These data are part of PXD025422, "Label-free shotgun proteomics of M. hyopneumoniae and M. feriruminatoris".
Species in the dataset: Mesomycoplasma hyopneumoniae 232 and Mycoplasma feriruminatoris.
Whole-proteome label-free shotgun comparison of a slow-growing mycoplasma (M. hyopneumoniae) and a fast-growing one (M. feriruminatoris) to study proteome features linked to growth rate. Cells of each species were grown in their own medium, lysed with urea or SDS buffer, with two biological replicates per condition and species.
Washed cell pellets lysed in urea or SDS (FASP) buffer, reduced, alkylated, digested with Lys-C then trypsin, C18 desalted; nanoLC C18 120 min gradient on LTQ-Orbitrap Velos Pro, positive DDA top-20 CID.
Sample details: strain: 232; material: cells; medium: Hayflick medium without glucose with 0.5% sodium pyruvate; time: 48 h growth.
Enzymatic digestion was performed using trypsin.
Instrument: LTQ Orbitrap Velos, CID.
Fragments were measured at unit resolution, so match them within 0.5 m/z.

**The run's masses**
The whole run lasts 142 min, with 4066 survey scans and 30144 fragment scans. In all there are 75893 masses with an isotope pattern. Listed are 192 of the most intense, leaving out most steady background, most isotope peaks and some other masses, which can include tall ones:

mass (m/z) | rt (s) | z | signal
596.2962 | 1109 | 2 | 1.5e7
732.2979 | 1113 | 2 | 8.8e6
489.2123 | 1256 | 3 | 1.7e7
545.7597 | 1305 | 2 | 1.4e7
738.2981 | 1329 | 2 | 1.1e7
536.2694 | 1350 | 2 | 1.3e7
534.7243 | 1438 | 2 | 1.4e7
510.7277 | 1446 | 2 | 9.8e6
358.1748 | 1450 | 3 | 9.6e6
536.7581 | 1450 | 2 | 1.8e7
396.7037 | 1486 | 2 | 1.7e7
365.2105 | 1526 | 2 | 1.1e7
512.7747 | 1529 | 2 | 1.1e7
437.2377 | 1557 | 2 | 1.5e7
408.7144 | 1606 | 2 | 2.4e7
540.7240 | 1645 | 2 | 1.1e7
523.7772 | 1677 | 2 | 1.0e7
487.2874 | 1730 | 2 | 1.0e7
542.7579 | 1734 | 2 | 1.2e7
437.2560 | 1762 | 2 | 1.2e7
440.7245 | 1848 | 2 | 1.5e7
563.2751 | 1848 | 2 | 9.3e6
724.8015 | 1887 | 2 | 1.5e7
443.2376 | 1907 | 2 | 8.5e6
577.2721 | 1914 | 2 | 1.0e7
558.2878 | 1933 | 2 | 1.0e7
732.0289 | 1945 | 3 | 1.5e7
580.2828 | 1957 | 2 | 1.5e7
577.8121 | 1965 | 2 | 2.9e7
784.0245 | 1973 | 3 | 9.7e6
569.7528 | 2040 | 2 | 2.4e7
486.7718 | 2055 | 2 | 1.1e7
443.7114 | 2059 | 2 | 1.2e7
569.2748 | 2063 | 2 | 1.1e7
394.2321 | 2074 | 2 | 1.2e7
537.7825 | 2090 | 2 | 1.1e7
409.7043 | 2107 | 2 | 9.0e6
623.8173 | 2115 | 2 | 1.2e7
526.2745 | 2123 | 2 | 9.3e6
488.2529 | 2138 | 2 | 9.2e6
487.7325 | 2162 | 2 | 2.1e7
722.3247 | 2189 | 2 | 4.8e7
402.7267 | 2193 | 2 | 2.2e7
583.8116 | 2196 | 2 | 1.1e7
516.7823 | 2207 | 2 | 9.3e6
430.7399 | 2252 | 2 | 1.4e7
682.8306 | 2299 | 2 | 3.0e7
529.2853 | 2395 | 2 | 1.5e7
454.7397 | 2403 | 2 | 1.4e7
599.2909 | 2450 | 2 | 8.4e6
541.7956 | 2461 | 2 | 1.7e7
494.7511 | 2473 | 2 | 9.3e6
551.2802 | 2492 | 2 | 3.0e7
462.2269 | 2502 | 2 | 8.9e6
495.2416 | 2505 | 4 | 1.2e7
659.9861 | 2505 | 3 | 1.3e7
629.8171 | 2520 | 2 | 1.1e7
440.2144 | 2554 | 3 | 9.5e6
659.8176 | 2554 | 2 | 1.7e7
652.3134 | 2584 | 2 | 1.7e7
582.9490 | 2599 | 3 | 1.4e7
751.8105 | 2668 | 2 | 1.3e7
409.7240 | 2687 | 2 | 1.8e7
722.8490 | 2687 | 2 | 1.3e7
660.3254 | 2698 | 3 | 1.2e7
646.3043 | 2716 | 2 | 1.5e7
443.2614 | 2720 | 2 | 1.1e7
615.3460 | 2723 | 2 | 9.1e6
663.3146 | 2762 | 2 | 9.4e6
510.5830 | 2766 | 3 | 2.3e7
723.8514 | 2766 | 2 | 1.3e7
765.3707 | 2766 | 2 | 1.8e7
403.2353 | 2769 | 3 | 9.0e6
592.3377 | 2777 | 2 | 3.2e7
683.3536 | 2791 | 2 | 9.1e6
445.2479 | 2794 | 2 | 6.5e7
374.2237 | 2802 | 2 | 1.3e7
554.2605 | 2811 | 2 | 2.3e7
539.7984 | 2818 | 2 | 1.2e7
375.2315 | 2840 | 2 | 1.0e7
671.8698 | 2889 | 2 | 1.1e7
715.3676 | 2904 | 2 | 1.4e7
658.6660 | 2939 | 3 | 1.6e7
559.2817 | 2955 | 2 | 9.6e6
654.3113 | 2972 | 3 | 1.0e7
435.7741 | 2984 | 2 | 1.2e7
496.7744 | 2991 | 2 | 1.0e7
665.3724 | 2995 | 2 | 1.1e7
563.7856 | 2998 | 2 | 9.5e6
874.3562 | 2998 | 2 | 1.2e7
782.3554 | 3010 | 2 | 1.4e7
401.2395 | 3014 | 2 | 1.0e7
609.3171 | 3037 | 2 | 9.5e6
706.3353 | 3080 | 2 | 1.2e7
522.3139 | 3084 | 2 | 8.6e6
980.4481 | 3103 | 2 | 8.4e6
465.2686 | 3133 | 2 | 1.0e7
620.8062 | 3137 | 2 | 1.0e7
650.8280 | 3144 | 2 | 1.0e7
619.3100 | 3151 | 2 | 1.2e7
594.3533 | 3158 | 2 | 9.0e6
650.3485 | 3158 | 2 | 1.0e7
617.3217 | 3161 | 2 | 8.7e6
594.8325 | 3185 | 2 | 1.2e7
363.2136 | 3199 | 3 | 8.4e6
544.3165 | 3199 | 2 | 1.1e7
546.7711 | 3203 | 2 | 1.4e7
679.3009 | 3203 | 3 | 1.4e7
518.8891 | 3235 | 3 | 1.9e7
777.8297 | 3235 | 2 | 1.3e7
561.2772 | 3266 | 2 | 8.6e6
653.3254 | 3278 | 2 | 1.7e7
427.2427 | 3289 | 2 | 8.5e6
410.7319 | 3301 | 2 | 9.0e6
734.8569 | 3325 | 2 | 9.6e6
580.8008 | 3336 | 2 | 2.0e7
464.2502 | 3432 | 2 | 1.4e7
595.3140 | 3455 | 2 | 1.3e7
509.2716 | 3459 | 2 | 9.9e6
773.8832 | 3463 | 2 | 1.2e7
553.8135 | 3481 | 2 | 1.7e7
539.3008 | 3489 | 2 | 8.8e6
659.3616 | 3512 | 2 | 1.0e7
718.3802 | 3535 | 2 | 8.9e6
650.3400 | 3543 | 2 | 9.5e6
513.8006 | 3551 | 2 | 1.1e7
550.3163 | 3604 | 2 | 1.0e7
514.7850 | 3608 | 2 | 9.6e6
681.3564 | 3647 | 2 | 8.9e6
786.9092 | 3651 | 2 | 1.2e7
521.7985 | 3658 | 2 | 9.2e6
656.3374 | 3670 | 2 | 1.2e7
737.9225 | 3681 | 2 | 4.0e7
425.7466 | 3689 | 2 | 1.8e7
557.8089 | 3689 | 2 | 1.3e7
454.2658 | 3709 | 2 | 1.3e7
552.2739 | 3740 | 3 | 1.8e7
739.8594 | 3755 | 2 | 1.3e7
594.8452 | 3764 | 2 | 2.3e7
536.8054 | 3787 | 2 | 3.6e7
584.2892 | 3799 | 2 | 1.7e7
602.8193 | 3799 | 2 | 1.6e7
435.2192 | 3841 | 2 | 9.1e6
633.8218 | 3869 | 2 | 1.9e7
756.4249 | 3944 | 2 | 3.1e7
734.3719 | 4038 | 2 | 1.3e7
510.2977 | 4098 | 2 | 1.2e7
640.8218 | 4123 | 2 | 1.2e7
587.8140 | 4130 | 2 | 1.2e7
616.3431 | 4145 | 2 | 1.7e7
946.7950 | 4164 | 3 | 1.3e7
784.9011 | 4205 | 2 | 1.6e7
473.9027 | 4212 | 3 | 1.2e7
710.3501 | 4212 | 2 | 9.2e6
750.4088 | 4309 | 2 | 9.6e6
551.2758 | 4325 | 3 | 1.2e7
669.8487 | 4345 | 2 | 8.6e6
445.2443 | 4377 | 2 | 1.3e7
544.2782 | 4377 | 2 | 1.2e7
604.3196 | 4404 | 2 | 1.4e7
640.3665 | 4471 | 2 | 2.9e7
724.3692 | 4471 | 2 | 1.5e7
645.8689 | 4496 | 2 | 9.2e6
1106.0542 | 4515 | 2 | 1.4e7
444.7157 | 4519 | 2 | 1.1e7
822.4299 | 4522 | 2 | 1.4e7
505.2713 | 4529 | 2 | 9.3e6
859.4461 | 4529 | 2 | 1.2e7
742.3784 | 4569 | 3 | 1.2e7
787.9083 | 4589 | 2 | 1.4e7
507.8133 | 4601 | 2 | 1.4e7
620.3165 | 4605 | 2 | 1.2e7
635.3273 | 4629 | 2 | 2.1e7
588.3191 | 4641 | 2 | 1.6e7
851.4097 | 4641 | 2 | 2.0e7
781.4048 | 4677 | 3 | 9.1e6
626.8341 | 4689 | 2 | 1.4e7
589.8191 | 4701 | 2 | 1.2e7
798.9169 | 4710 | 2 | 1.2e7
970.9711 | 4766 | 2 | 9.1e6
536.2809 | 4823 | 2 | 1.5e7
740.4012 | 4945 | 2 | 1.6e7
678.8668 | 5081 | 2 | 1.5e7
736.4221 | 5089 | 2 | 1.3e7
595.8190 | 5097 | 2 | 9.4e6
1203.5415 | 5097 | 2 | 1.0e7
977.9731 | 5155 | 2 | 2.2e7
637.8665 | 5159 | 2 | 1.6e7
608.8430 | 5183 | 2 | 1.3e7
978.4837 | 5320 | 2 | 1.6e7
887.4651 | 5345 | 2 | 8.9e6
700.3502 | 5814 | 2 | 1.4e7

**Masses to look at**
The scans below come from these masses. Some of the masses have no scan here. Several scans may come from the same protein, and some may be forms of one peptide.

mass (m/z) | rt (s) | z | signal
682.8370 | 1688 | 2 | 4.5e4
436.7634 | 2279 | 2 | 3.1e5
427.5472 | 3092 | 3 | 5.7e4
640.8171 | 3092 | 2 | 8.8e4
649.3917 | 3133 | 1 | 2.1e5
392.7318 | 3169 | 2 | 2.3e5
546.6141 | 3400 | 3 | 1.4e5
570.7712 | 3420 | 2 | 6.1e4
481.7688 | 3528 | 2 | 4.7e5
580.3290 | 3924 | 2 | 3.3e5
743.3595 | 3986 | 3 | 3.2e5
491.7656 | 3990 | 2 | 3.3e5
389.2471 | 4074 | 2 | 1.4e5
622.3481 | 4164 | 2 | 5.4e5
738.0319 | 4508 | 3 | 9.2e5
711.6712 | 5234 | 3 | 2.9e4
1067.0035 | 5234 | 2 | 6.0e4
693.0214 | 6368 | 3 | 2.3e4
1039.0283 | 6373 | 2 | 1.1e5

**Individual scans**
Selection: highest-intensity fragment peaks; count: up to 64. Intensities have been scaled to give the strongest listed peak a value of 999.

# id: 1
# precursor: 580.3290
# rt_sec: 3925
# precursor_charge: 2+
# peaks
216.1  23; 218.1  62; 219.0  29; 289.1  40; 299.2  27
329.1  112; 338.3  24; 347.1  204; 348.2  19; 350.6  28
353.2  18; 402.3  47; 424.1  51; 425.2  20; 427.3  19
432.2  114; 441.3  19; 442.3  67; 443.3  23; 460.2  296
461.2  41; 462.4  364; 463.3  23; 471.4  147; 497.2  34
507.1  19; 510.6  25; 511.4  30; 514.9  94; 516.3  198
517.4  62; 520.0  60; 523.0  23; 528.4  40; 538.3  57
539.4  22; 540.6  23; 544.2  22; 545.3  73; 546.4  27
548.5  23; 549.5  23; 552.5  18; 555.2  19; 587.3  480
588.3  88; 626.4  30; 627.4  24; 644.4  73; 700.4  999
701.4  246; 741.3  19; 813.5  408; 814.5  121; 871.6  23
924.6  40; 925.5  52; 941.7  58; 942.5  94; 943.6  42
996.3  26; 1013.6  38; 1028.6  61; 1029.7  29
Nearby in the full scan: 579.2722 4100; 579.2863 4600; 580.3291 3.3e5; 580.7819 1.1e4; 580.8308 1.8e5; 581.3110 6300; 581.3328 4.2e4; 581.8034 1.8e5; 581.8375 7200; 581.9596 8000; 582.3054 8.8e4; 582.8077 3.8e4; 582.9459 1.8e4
Putative peptide: MSQIIANLAAK
P(correct): 99%
Source protein: Energy-coupling factor transporter ATP-binding protein EcfA1 (ecfA1, Q601T5, Mesomycoplasma hyopneumoniae)
Marked peaks: y2 at 218.1, y3 at 289.1, y4 at 402.3, y5 at 516.3, y6 at 587.3, y7 at 700.4, y8 at 813.5, y9 at 941.7, y9^2 at 471.4, y10 at 1028.6, y10^2 at 514.9, b3 at 347.1, b4 at 460.2, b6 at 644.4, b8 at 871.6, b9 at 942.5, b10 at 1013.6, b3-H2O at 329.1, b4-H2O at 442.3, b6-H2O at 626.4, b9-NH3 at 925.5, a4 at 432.2, a5 at 545.3, b4 isotope at 461.2, y5 isotope at 517.4, y6 isotope at 588.3, y7 isotope at 701.4, y8 isotope at 814.5, b9 isotope at 943.6, y10 isotope at 1029.7

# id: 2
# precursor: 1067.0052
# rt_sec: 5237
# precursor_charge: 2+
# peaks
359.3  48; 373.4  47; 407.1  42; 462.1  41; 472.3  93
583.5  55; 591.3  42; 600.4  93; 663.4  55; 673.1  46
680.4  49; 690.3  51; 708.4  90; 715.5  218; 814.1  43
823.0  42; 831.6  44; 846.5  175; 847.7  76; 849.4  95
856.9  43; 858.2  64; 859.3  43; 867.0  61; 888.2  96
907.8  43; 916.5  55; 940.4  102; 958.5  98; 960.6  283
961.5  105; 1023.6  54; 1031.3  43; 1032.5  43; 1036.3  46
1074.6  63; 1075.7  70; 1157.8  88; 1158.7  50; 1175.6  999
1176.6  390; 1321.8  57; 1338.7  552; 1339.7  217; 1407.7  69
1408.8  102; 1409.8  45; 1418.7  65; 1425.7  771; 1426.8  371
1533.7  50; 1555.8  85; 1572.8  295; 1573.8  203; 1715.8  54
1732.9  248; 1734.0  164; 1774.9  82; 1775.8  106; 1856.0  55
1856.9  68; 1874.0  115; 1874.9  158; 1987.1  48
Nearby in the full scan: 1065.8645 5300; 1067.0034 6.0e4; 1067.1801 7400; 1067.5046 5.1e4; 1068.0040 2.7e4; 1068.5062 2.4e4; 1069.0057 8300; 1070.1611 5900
Putative peptide: VSDVC[Carbamidomethyl]FSYTNNMDQLVLK
P(correct): 99%
Source protein: Energy-coupling factor transporter ATP-binding protein EcfA1 (ecfA1, Q601T5, Mesomycoplasma hyopneumoniae)
Marked peaks: y3 at 359.3, y4 at 472.3, y5 at 600.4, y6 at 715.5, y7 at 846.5, y8 at 960.6, y9 at 1074.6, y10 at 1175.6, y11 at 1338.7, y12 at 1425.7, y13 at 1572.8, y14 at 1732.9, y14^2 at 867.0, y15^2 at 916.5, b6 at 708.4, b8 at 958.5, b12 at 1418.7, b13 at 1533.7, b15 at 1774.9, b16 at 1874.0, b17 at 1987.1, y5-NH3 at 583.5, y11-NH3 at 1321.8, y12-H2O at 1407.7, y13-NH3 at 1555.8, y14-NH3 at 1715.8, b6-H2O at 690.3, b8-H2O at 940.4, b16-H2O at 1856.0, a6 at 680.4, y7 isotope at 847.7, y8 isotope at 961.5, y10 isotope at 1176.6, y11 isotope at 1339.7, y12 isotope at 1426.8, y13 isotope at 1573.8, y14 isotope at 1734.0, b15 isotope at 1775.8, b16 isotope at 1874.9

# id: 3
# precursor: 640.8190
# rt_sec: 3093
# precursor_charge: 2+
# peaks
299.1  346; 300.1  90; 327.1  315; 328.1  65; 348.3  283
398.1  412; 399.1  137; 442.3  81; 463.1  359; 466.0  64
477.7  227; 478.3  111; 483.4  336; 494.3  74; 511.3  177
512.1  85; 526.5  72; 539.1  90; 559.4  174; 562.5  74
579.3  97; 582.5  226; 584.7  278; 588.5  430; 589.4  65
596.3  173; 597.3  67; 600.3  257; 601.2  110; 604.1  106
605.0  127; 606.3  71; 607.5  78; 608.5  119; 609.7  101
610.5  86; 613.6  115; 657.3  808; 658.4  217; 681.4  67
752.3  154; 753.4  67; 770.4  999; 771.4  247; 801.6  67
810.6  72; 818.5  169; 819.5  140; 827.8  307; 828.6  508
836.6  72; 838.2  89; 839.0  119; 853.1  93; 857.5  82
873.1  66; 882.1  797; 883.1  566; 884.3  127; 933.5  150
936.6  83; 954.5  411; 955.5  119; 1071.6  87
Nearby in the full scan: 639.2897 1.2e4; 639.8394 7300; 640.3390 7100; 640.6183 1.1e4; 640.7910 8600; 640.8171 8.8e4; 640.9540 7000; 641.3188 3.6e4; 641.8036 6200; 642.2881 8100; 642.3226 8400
Putative peptide: YYAILGHN[Deamidated]GSGK
P(correct): 99%
Source protein: Energy-coupling factor transporter ATP-binding protein EcfA1 (ecfA1, Q601T5, Mesomycoplasma hyopneumoniae)
Marked peaks: y4 at 348.3, y5 at 463.1, y6 at 600.3, y7 at 657.3, y8 at 770.4, y9^2 at 442.3, y10 at 954.5, b2 at 327.1, b3 at 398.1, b4 at 511.3, b6 at 681.4, b7 at 818.5, b8 at 933.5, y8-H2O at 752.3, b4-NH3 at 494.3, b5-H2O at 606.3, a2 at 299.1, a5 at 596.3, b3 isotope at 399.1, y6 isotope at 601.2, y7 isotope at 658.4, y8 isotope at 771.4, y10 isotope at 955.5

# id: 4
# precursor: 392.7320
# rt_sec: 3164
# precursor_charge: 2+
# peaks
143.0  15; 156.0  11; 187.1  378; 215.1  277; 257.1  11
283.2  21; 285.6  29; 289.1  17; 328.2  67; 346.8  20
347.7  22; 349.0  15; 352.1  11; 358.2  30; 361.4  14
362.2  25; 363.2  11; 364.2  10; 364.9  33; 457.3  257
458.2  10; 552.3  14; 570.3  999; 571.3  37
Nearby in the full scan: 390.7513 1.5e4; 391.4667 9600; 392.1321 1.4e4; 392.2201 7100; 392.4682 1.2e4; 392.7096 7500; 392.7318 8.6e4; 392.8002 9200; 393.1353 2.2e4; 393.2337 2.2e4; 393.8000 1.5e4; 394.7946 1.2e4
Putative peptide: TLISITH
P(correct): 95%
Source protein: Energy-coupling factor transporter ATP-binding protein EcfA1 (ecfA1, Q601T5, Mesomycoplasma hyopneumoniae)
Marked peaks: y1 at 156.0, y2 at 257.1, y4 at 457.3, y5 at 570.3, y5^2 at 285.6, b2 at 215.1, b3 at 328.2, a2 at 187.1, y4 isotope at 458.2, y5 isotope at 571.3

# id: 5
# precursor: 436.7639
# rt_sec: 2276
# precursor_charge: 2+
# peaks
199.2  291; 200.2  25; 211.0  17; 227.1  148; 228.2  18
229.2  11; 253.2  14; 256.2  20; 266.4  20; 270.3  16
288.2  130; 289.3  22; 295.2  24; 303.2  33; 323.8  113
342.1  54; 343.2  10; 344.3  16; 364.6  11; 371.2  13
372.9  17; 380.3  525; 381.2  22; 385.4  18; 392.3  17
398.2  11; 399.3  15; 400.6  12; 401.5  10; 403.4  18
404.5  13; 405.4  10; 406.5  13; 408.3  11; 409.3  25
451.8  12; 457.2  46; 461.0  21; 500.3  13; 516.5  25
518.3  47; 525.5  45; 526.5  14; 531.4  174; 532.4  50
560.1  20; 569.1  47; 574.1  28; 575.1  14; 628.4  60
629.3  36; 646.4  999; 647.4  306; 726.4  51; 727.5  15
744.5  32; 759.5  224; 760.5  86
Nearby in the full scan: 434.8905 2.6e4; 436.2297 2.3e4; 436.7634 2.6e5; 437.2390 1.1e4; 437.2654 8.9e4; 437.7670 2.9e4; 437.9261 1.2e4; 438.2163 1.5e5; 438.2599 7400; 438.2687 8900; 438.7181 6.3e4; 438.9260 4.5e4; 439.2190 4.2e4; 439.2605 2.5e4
Putative peptide: ILDDLRK
P(correct): 85%
Source protein: Energy-coupling factor transporter ATP-binding protein EcfA1 (ecfA1, Q601T5, Mesomycoplasma hyopneumoniae)
Marked peaks: y2 at 303.2, y4 at 531.4, y5 at 646.4, y5^2 at 323.8, y6 at 759.5, y6^2 at 380.3, b2 at 227.1, b3 at 342.1, b4 at 457.2, b6 at 726.4, y5-H2O at 628.4, a2 at 199.2, y4 isotope at 532.4, y5 isotope at 647.4, b6 isotope at 727.5, y6 isotope at 760.5

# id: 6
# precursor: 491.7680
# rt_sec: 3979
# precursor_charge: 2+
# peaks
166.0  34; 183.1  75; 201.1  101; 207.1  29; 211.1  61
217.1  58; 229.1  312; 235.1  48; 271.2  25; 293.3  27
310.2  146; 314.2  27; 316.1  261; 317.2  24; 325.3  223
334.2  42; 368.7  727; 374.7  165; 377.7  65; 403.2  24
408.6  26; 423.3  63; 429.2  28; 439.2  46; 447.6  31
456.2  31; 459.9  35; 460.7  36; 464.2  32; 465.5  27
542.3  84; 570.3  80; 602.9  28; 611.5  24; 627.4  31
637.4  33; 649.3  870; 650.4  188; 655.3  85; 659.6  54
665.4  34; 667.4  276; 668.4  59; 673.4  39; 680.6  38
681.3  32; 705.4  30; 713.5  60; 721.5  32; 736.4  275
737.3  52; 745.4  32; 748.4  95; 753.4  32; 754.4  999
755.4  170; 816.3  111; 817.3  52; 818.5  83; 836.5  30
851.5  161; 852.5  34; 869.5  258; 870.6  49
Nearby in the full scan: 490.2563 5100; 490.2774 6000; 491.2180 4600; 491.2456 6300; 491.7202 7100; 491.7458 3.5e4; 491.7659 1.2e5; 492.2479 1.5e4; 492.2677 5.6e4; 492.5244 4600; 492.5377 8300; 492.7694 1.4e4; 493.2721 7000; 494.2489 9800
Putative peptide: IDSPFIYK
P(correct): 95%
Source protein: Energy-coupling factor transporter ATP-binding protein EcfA1 (ecfA1, Q601T5, Mesomycoplasma hyopneumoniae)
Marked peaks: y2 at 310.2, y3 at 423.3, y4 at 570.3, y5 at 667.4, y5^2 at 334.2, y6 at 754.4, y7 at 869.5, b2 at 229.1, b3 at 316.1, b6 at 673.4, b7 at 836.5, y6-H2O at 736.4, y6-H2O^2 at 368.7, y7-H2O at 851.5, b2-H2O at 211.1, b5-H2O at 542.3, b6-H2O at 655.3, b7-H2O at 818.5, a2 at 201.1, y5 isotope at 668.4, y6 isotope at 755.4, y7-H2O isotope at 852.5, y7 isotope at 870.6

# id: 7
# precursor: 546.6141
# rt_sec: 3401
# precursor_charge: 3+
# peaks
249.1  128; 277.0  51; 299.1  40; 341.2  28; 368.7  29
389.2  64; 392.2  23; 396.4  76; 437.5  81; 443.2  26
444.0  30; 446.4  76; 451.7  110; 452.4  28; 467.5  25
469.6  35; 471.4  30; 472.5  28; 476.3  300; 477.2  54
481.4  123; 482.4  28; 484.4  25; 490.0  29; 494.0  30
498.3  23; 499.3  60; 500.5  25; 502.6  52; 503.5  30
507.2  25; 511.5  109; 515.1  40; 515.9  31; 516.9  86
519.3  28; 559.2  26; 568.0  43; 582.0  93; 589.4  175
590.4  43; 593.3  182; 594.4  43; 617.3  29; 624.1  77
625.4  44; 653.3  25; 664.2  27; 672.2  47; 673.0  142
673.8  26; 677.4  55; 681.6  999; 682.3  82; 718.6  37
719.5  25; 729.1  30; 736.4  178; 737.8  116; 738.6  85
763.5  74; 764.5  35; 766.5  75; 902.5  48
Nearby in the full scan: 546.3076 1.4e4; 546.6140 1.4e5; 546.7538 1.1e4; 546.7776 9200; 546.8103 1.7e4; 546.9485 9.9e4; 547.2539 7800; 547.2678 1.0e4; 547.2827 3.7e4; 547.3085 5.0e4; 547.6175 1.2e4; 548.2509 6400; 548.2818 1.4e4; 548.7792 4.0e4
Putative peptide: YLDREPQFLSGGQK
P(correct): 99%
Source protein: Energy-coupling factor transporter ATP-binding protein EcfA1 (ecfA1, Q601T5, Mesomycoplasma hyopneumoniae)
Marked peaks: y4 at 389.2, y5 at 476.3, y6 at 589.4, y7 at 736.4, y7^2 at 368.7, y9^2 at 481.4, y12^2 at 681.6, b3 at 392.2, b5 at 677.4, b7 at 902.5, b7^2 at 451.7, b9^2 at 582.0, b10^2 at 625.4, a2 at 249.1, y5 isotope at 477.2, y6 isotope at 590.4

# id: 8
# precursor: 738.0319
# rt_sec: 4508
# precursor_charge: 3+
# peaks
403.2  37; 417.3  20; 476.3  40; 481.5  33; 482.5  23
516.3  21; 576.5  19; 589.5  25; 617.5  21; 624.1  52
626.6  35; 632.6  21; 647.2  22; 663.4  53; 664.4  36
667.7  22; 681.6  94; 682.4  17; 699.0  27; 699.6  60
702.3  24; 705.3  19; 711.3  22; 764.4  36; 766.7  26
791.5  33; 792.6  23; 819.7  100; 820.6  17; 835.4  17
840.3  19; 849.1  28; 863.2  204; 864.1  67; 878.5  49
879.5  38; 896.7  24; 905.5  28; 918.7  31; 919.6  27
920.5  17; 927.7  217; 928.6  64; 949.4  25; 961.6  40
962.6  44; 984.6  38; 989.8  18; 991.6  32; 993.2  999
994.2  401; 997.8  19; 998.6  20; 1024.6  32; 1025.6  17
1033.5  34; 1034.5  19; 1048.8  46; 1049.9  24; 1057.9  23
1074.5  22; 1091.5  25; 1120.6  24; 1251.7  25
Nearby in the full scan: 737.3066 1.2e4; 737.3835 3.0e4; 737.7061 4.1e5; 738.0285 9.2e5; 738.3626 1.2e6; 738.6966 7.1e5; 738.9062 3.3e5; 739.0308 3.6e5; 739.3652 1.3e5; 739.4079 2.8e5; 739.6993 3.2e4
Against scan 7, the neutral mass is about 574.25 Da heavier. The peaks in common include scan 7's y5, y6, y9^2 and y12^2. Moved by the same mass: scan 7's b5 to 1251.7 (b10 here).
Putative peptide: VQMESYLDREPQFLSGGQK
P(correct): 99%
Source protein: Energy-coupling factor transporter ATP-binding protein EcfA1 (ecfA1, Q601T5, Mesomycoplasma hyopneumoniae)
Marked peaks: y5 at 476.3, y6 at 589.5, y9 at 961.6, y9^2 at 481.5, y11^2 at 624.1, y12^2 at 681.6, y14^2 at 819.7, y15^2 at 863.2, y16^2 at 927.7, y17^2 at 993.2, b10 at 1251.7, b18^2 at 1033.5, b8-NH3 at 949.4

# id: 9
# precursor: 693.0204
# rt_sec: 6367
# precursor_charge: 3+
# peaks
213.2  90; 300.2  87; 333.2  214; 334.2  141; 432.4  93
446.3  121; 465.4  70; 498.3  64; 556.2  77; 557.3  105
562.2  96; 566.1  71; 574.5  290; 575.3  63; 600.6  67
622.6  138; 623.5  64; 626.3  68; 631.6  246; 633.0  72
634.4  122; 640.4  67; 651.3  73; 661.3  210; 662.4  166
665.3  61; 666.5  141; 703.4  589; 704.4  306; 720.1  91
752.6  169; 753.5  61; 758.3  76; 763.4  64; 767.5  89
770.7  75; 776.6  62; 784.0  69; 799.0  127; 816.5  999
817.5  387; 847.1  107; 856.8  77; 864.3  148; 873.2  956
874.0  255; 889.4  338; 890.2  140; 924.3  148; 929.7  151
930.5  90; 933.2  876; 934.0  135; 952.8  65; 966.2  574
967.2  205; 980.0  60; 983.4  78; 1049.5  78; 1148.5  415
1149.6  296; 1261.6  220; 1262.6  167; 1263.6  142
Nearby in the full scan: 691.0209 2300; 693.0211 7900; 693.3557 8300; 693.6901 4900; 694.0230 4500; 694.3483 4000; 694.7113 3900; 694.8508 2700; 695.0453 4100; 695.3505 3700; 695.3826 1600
Putative peptide: LVSPTYDENELLEQLWK
P(correct): 99%
Source protein: Energy-coupling factor transporter ATP-binding protein EcfA1 (ecfA1, Q601T5, Mesomycoplasma hyopneumoniae)
Marked peaks: y2 at 333.2, y3 at 446.3, y4 at 574.5, y5 at 703.4, y6 at 816.5, y7^2 at 465.4, y10^2 at 651.3, y14^2 at 889.4, y15^2 at 933.2, b2 at 213.2, b3 at 300.2, b5 at 498.3, b6 at 661.3, b7 at 776.6, b10 at 1148.5, b11 at 1261.6, b11^2 at 631.6, b13^2 at 752.6, b15^2 at 873.2, b16^2 at 966.2, y4-NH3 at 557.3, b7-H2O at 758.3, y4 isotope at 575.3, y5 isotope at 704.4, y6 isotope at 817.5, b10 isotope at 1149.6, b11 isotope at 1262.6

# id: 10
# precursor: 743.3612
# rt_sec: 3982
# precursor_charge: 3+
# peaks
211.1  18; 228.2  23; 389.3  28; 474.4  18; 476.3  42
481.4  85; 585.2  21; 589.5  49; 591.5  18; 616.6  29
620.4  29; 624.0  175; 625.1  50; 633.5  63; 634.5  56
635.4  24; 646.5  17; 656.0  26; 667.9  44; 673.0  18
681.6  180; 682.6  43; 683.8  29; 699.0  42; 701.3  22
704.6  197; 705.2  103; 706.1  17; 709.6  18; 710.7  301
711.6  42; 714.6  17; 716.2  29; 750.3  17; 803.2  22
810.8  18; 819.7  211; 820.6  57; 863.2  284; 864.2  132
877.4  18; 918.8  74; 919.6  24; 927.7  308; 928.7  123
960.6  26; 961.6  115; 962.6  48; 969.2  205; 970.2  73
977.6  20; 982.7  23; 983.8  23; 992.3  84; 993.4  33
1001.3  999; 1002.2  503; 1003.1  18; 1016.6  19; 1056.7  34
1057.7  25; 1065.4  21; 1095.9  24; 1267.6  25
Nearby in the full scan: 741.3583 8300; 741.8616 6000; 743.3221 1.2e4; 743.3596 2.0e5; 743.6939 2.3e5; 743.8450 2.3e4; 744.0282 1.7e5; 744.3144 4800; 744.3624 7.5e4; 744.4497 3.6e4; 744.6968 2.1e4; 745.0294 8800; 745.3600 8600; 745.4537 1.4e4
Compared with scan 8, the neutral mass is about 15.99 Da heavier. The peaks in common include scan 8's y6, y9, y9^2, y11^2, y12^2, y14^2, y15^2 and y16^2. Shifted by that mass, divided by the ion's charge: scan 8's b10 to 1267.6, y17^2 to 1001.3.
Putative peptide: VQM[Oxidation]ESYLDREPQFLSGGQK
P(correct): 99%
Source protein: Energy-coupling factor transporter ATP-binding protein EcfA1 (ecfA1, Q601T5, Mesomycoplasma hyopneumoniae)
Marked peaks: y4 at 389.3, y5 at 476.3, y6 at 589.5, y9 at 961.6, y9^2 at 481.4, y11^2 at 624.0, y12^2 at 681.6, y14^2 at 819.7, y15^2 at 863.2, y16^2 at 927.7, y17^2 at 1001.3, y18^3 at 710.7, b2 at 228.2, b10 at 1267.6, b17^2 at 977.6, y17-H2O^2 at 992.3, y18-H2O^3 at 704.6, y9 isotope at 962.6

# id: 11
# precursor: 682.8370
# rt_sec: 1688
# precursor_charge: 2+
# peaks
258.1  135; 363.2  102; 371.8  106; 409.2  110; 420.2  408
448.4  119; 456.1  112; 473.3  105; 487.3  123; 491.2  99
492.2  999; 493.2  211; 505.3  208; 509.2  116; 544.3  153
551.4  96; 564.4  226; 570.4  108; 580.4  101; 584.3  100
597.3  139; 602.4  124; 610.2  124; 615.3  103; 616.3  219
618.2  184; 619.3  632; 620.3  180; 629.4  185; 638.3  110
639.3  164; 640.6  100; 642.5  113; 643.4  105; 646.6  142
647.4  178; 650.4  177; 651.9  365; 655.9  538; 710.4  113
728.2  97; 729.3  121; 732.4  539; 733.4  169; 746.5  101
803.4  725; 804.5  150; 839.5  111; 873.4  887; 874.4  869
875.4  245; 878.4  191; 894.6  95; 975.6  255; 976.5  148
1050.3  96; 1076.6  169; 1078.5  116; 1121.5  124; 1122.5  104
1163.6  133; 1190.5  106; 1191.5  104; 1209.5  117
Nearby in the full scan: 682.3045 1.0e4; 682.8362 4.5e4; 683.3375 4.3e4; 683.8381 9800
Putative peptide: SNSTTAALNQTEK
P(correct): 99%
Source protein: Membrane nuclease A (mnuA, Q5ZZW0, Mesomycoplasma hyopneumoniae)
Marked peaks: y4 at 505.3, y5 at 619.3, y6 at 732.4, y7 at 803.4, y8 at 874.4, y9 at 975.6, y10 at 1076.6, y11 at 1163.6, y12^2 at 639.3, b5 at 491.2, b8 at 746.5, y2-H2O at 258.1, b7-H2O at 615.3, b7-NH3 at 616.3, b8-NH3 at 729.3, a12 at 1190.5, y5 isotope at 620.3, y6 isotope at 733.4, y7 isotope at 804.5, y8 isotope at 875.4, y9 isotope at 976.5

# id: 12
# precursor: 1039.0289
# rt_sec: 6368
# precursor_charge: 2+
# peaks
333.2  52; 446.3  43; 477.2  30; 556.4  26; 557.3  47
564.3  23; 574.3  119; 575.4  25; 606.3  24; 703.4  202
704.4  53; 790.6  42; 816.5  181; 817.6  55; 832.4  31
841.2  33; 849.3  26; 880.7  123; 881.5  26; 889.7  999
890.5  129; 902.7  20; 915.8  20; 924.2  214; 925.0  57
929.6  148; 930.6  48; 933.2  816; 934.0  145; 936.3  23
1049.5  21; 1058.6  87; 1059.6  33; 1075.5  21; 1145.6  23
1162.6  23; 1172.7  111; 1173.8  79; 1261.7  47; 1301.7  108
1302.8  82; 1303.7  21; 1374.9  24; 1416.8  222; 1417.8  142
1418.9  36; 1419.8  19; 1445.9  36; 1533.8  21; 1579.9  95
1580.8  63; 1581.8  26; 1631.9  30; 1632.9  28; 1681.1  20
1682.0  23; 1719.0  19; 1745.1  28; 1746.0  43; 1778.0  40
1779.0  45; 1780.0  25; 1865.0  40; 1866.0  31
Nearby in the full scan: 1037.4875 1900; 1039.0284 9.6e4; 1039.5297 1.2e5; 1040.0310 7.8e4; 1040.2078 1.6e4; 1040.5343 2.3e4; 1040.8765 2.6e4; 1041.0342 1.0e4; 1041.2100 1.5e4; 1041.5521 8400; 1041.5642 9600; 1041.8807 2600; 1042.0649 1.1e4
Same neutral mass as scan 9, in a different charge state and at about the same time. Recurring here: scan 9's b11, y2, y3, y4, y5, y6, y14^2 and y15^2.
Putative peptide: LVSPTYDENELLEQLWK
P(correct): 99%
Source protein: Energy-coupling factor transporter ATP-binding protein EcfA1 (ecfA1, Q601T5, Mesomycoplasma hyopneumoniae)
Marked peaks: y2 at 333.2, y3 at 446.3, y4 at 574.3, y5 at 703.4, y6 at 816.5, y7 at 929.6, y8 at 1058.6, y9 at 1172.7, y10 at 1301.7, y11 at 1416.8, y12 at 1579.9, y12^2 at 790.6, y13^2 at 841.2, y14 at 1778.0, y14^2 at 889.7, y15 at 1865.0, y15^2 at 933.2, b11 at 1261.7, b12 at 1374.9, b14 at 1631.9, b15 at 1745.1, y4-H2O at 556.4, y4-NH3 at 557.3, y14-H2O^2 at 880.7, y15-H2O^2 at 924.2, y4 isotope at 575.4, y5 isotope at 704.4, y6 isotope at 817.6, y7 isotope at 930.6, y8 isotope at 1059.6, y9 isotope at 1173.8, y10 isotope at 1302.8, y11 isotope at 1417.8, y12 isotope at 1580.8, b14 isotope at 1632.9, y14 isotope at 1779.0, y15 isotope at 1866.0

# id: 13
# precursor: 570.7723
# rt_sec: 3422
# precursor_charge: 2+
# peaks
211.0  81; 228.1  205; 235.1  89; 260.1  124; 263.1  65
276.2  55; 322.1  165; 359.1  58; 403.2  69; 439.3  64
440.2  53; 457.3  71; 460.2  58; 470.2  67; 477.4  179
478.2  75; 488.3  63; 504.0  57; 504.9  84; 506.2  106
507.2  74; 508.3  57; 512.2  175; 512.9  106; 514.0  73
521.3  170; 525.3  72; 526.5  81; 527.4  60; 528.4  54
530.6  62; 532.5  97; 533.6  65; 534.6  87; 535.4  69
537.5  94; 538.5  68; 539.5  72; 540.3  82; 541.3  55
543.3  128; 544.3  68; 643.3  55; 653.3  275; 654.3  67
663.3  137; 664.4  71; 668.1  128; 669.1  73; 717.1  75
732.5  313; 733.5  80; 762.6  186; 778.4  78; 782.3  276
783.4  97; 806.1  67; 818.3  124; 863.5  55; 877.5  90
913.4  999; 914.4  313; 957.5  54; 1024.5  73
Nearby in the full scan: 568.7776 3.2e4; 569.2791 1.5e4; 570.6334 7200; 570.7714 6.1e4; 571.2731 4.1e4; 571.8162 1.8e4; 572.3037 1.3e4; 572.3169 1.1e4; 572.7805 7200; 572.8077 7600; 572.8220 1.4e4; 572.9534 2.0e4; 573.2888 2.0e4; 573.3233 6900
Putative peptide: VQMESYLDR
P(correct): 85%
Source protein: Energy-coupling factor transporter ATP-binding protein EcfA1 (ecfA1, Q601T5, Mesomycoplasma hyopneumoniae)
Marked peaks: y3 at 403.2, y5 at 653.3, y6 at 782.3, y7 at 913.4, y7^2 at 457.3, y8^2 at 521.3, b2 at 228.1, b3 at 359.1, b4 at 488.3, y8-NH3 at 1024.5, b2-NH3 at 211.0, b4-H2O at 470.2, a4 at 460.2, y5 isotope at 654.3, y6 isotope at 783.4, y7 isotope at 914.4

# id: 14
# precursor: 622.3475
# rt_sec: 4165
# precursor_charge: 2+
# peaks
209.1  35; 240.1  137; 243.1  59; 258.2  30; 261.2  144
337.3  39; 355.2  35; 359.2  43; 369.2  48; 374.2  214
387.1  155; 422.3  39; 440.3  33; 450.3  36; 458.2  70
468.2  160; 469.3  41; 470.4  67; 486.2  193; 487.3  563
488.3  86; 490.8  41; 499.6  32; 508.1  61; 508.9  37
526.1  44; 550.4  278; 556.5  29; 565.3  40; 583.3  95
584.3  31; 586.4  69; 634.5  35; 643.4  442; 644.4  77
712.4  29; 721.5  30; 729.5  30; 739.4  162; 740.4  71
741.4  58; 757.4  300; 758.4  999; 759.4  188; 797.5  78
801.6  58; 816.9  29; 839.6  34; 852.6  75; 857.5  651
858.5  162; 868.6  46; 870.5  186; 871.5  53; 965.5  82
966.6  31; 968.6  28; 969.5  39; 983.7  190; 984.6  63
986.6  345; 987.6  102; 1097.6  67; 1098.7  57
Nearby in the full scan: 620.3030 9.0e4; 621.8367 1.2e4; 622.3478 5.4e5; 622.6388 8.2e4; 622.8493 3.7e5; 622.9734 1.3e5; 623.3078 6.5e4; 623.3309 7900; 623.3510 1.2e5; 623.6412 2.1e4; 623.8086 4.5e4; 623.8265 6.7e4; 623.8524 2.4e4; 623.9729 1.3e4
Putative peptide: GSIEVDGVLLNK
P(correct): 99%
Source protein: Energy-coupling factor transporter ATP-binding protein EcfA1 (ecfA1, Q601T5, Mesomycoplasma hyopneumoniae)
Marked peaks: y2 at 261.2, y3 at 374.2, y4 at 487.3, y5 at 586.4, y6 at 643.4, y7 at 758.4, y8 at 857.5, y9 at 986.6, y10^2 at 550.4, b3 at 258.2, b4 at 387.1, b5 at 486.2, b8 at 757.4, b9 at 870.5, b10 at 983.7, b11 at 1097.6, y2-H2O at 243.1, y8-H2O at 839.6, y9-H2O at 968.6, y9-NH3 at 969.5, b3-H2O at 240.1, b4-H2O at 369.2, b5-H2O at 468.2, b6-H2O at 583.3, b8-H2O at 739.4, b10-H2O at 965.5, a4 at 359.2, a5 at 458.2, y4 isotope at 488.3, b6-H2O isotope at 584.3, y6 isotope at 644.4, y7 isotope at 759.4, y8 isotope at 858.5, b9 isotope at 871.5, b10-H2O isotope at 966.6, b10 isotope at 984.6, y9 isotope at 987.6, b11 isotope at 1098.7

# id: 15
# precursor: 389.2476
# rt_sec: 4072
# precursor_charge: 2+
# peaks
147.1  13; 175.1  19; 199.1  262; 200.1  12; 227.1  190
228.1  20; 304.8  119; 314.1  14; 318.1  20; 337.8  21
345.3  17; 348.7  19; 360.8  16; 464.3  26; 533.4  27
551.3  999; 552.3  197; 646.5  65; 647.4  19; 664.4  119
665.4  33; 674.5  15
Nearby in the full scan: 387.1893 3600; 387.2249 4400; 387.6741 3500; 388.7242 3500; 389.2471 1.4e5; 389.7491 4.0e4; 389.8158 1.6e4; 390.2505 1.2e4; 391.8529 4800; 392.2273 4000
Putative peptide: ILSGIFK
P(correct): 85%
Also possible: LIIGSFK (10%)
Source protein: Energy-coupling factor transporter ATP-binding protein EcfA1 (ecfA1, Q601T5, Mesomycoplasma hyopneumoniae)
Marked peaks, assuming the first: y1 at 147.1, y4 at 464.3, y5 at 551.3, y6 at 664.4, b2 at 227.1, y5-H2O at 533.4, y6-H2O at 646.5, a2 at 199.1, y5 isotope at 552.3, y6 isotope at 665.4

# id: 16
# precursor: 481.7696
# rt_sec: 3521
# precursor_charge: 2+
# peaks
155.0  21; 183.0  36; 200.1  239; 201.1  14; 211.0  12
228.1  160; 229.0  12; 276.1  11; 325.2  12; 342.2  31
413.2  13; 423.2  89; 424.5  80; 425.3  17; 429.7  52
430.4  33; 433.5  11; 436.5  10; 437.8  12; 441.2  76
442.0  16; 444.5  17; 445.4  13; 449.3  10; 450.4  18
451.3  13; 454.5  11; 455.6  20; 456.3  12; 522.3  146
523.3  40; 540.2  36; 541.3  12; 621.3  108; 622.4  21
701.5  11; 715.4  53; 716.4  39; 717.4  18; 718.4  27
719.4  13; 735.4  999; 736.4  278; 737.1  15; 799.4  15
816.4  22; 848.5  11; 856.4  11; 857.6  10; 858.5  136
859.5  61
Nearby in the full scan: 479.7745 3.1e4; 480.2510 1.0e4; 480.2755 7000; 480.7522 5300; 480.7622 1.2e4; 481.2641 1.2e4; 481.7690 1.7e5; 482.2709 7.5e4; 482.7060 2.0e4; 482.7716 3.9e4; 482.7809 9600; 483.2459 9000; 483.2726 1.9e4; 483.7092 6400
Putative peptide: NINVVFEK
P(correct): 99%
Source protein: Energy-coupling factor transporter ATP-binding protein EcfA1 (ecfA1, Q601T5, Mesomycoplasma hyopneumoniae)
Marked peaks: y3 at 423.2, y4 at 522.3, y5 at 621.3, y6 at 735.4, b2 at 228.1, b3 at 342.2, b4 at 441.2, b5 at 540.2, b7 at 816.4, y6-NH3 at 718.4, a2 at 200.1, b5 isotope at 541.3, y5 isotope at 622.4, y6-NH3 isotope at 719.4, y6 isotope at 736.4

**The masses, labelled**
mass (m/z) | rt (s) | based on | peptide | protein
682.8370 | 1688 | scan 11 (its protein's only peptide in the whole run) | SNSTTAALNQTEK | mnuA (rests on one peptide)
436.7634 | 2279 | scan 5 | ILDDLRK | ecfA1
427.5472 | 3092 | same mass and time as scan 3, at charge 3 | YYAILGHN[Deamidated]GSGK | ecfA1
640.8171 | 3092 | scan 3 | YYAILGHN[Deamidated]GSGK | ecfA1
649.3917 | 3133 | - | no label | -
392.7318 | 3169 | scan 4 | TLISITH | ecfA1
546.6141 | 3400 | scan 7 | YLDREPQFLSGGQK | ecfA1
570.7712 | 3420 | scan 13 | VQMESYLDR | ecfA1
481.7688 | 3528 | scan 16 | NINVVFEK | ecfA1
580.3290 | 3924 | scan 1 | MSQIIANLAAK | ecfA1
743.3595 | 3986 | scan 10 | VQM[Oxidation]ESYLDREPQFLSGGQK | ecfA1
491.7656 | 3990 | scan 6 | IDSPFIYK | ecfA1
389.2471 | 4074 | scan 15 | ILSGIFK | ecfA1
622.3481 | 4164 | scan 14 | GSIEVDGVLLNK | ecfA1
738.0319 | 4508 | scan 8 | VQMESYLDREPQFLSGGQK | ecfA1
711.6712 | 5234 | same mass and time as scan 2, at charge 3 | VSDVC[Carbamidomethyl]FSYTNNMDQLVLK | ecfA1
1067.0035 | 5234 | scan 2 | VSDVC[Carbamidomethyl]FSYTNNMDQLVLK | ecfA1
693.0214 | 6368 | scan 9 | LVSPTYDENELLEQLWK | ecfA1
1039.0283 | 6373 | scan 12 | LVSPTYDENELLEQLWK | ecfA1

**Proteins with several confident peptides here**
- Scans 1, 2, 3, 4, 5, 6, 7, 8, 9, 10, 12, 13, 14, 15 and 16: 13 peptides of Energy-coupling factor transporter ATP-binding protein EcfA1 (ecfA1, Q601T5, Mesomycoplasma hyopneumoniae). These scans cover residues 4-29, 32-43, 49-55, 59-70, 114-143, 179-185, 190-196, 236-243 and 250-266 of its 272 residues.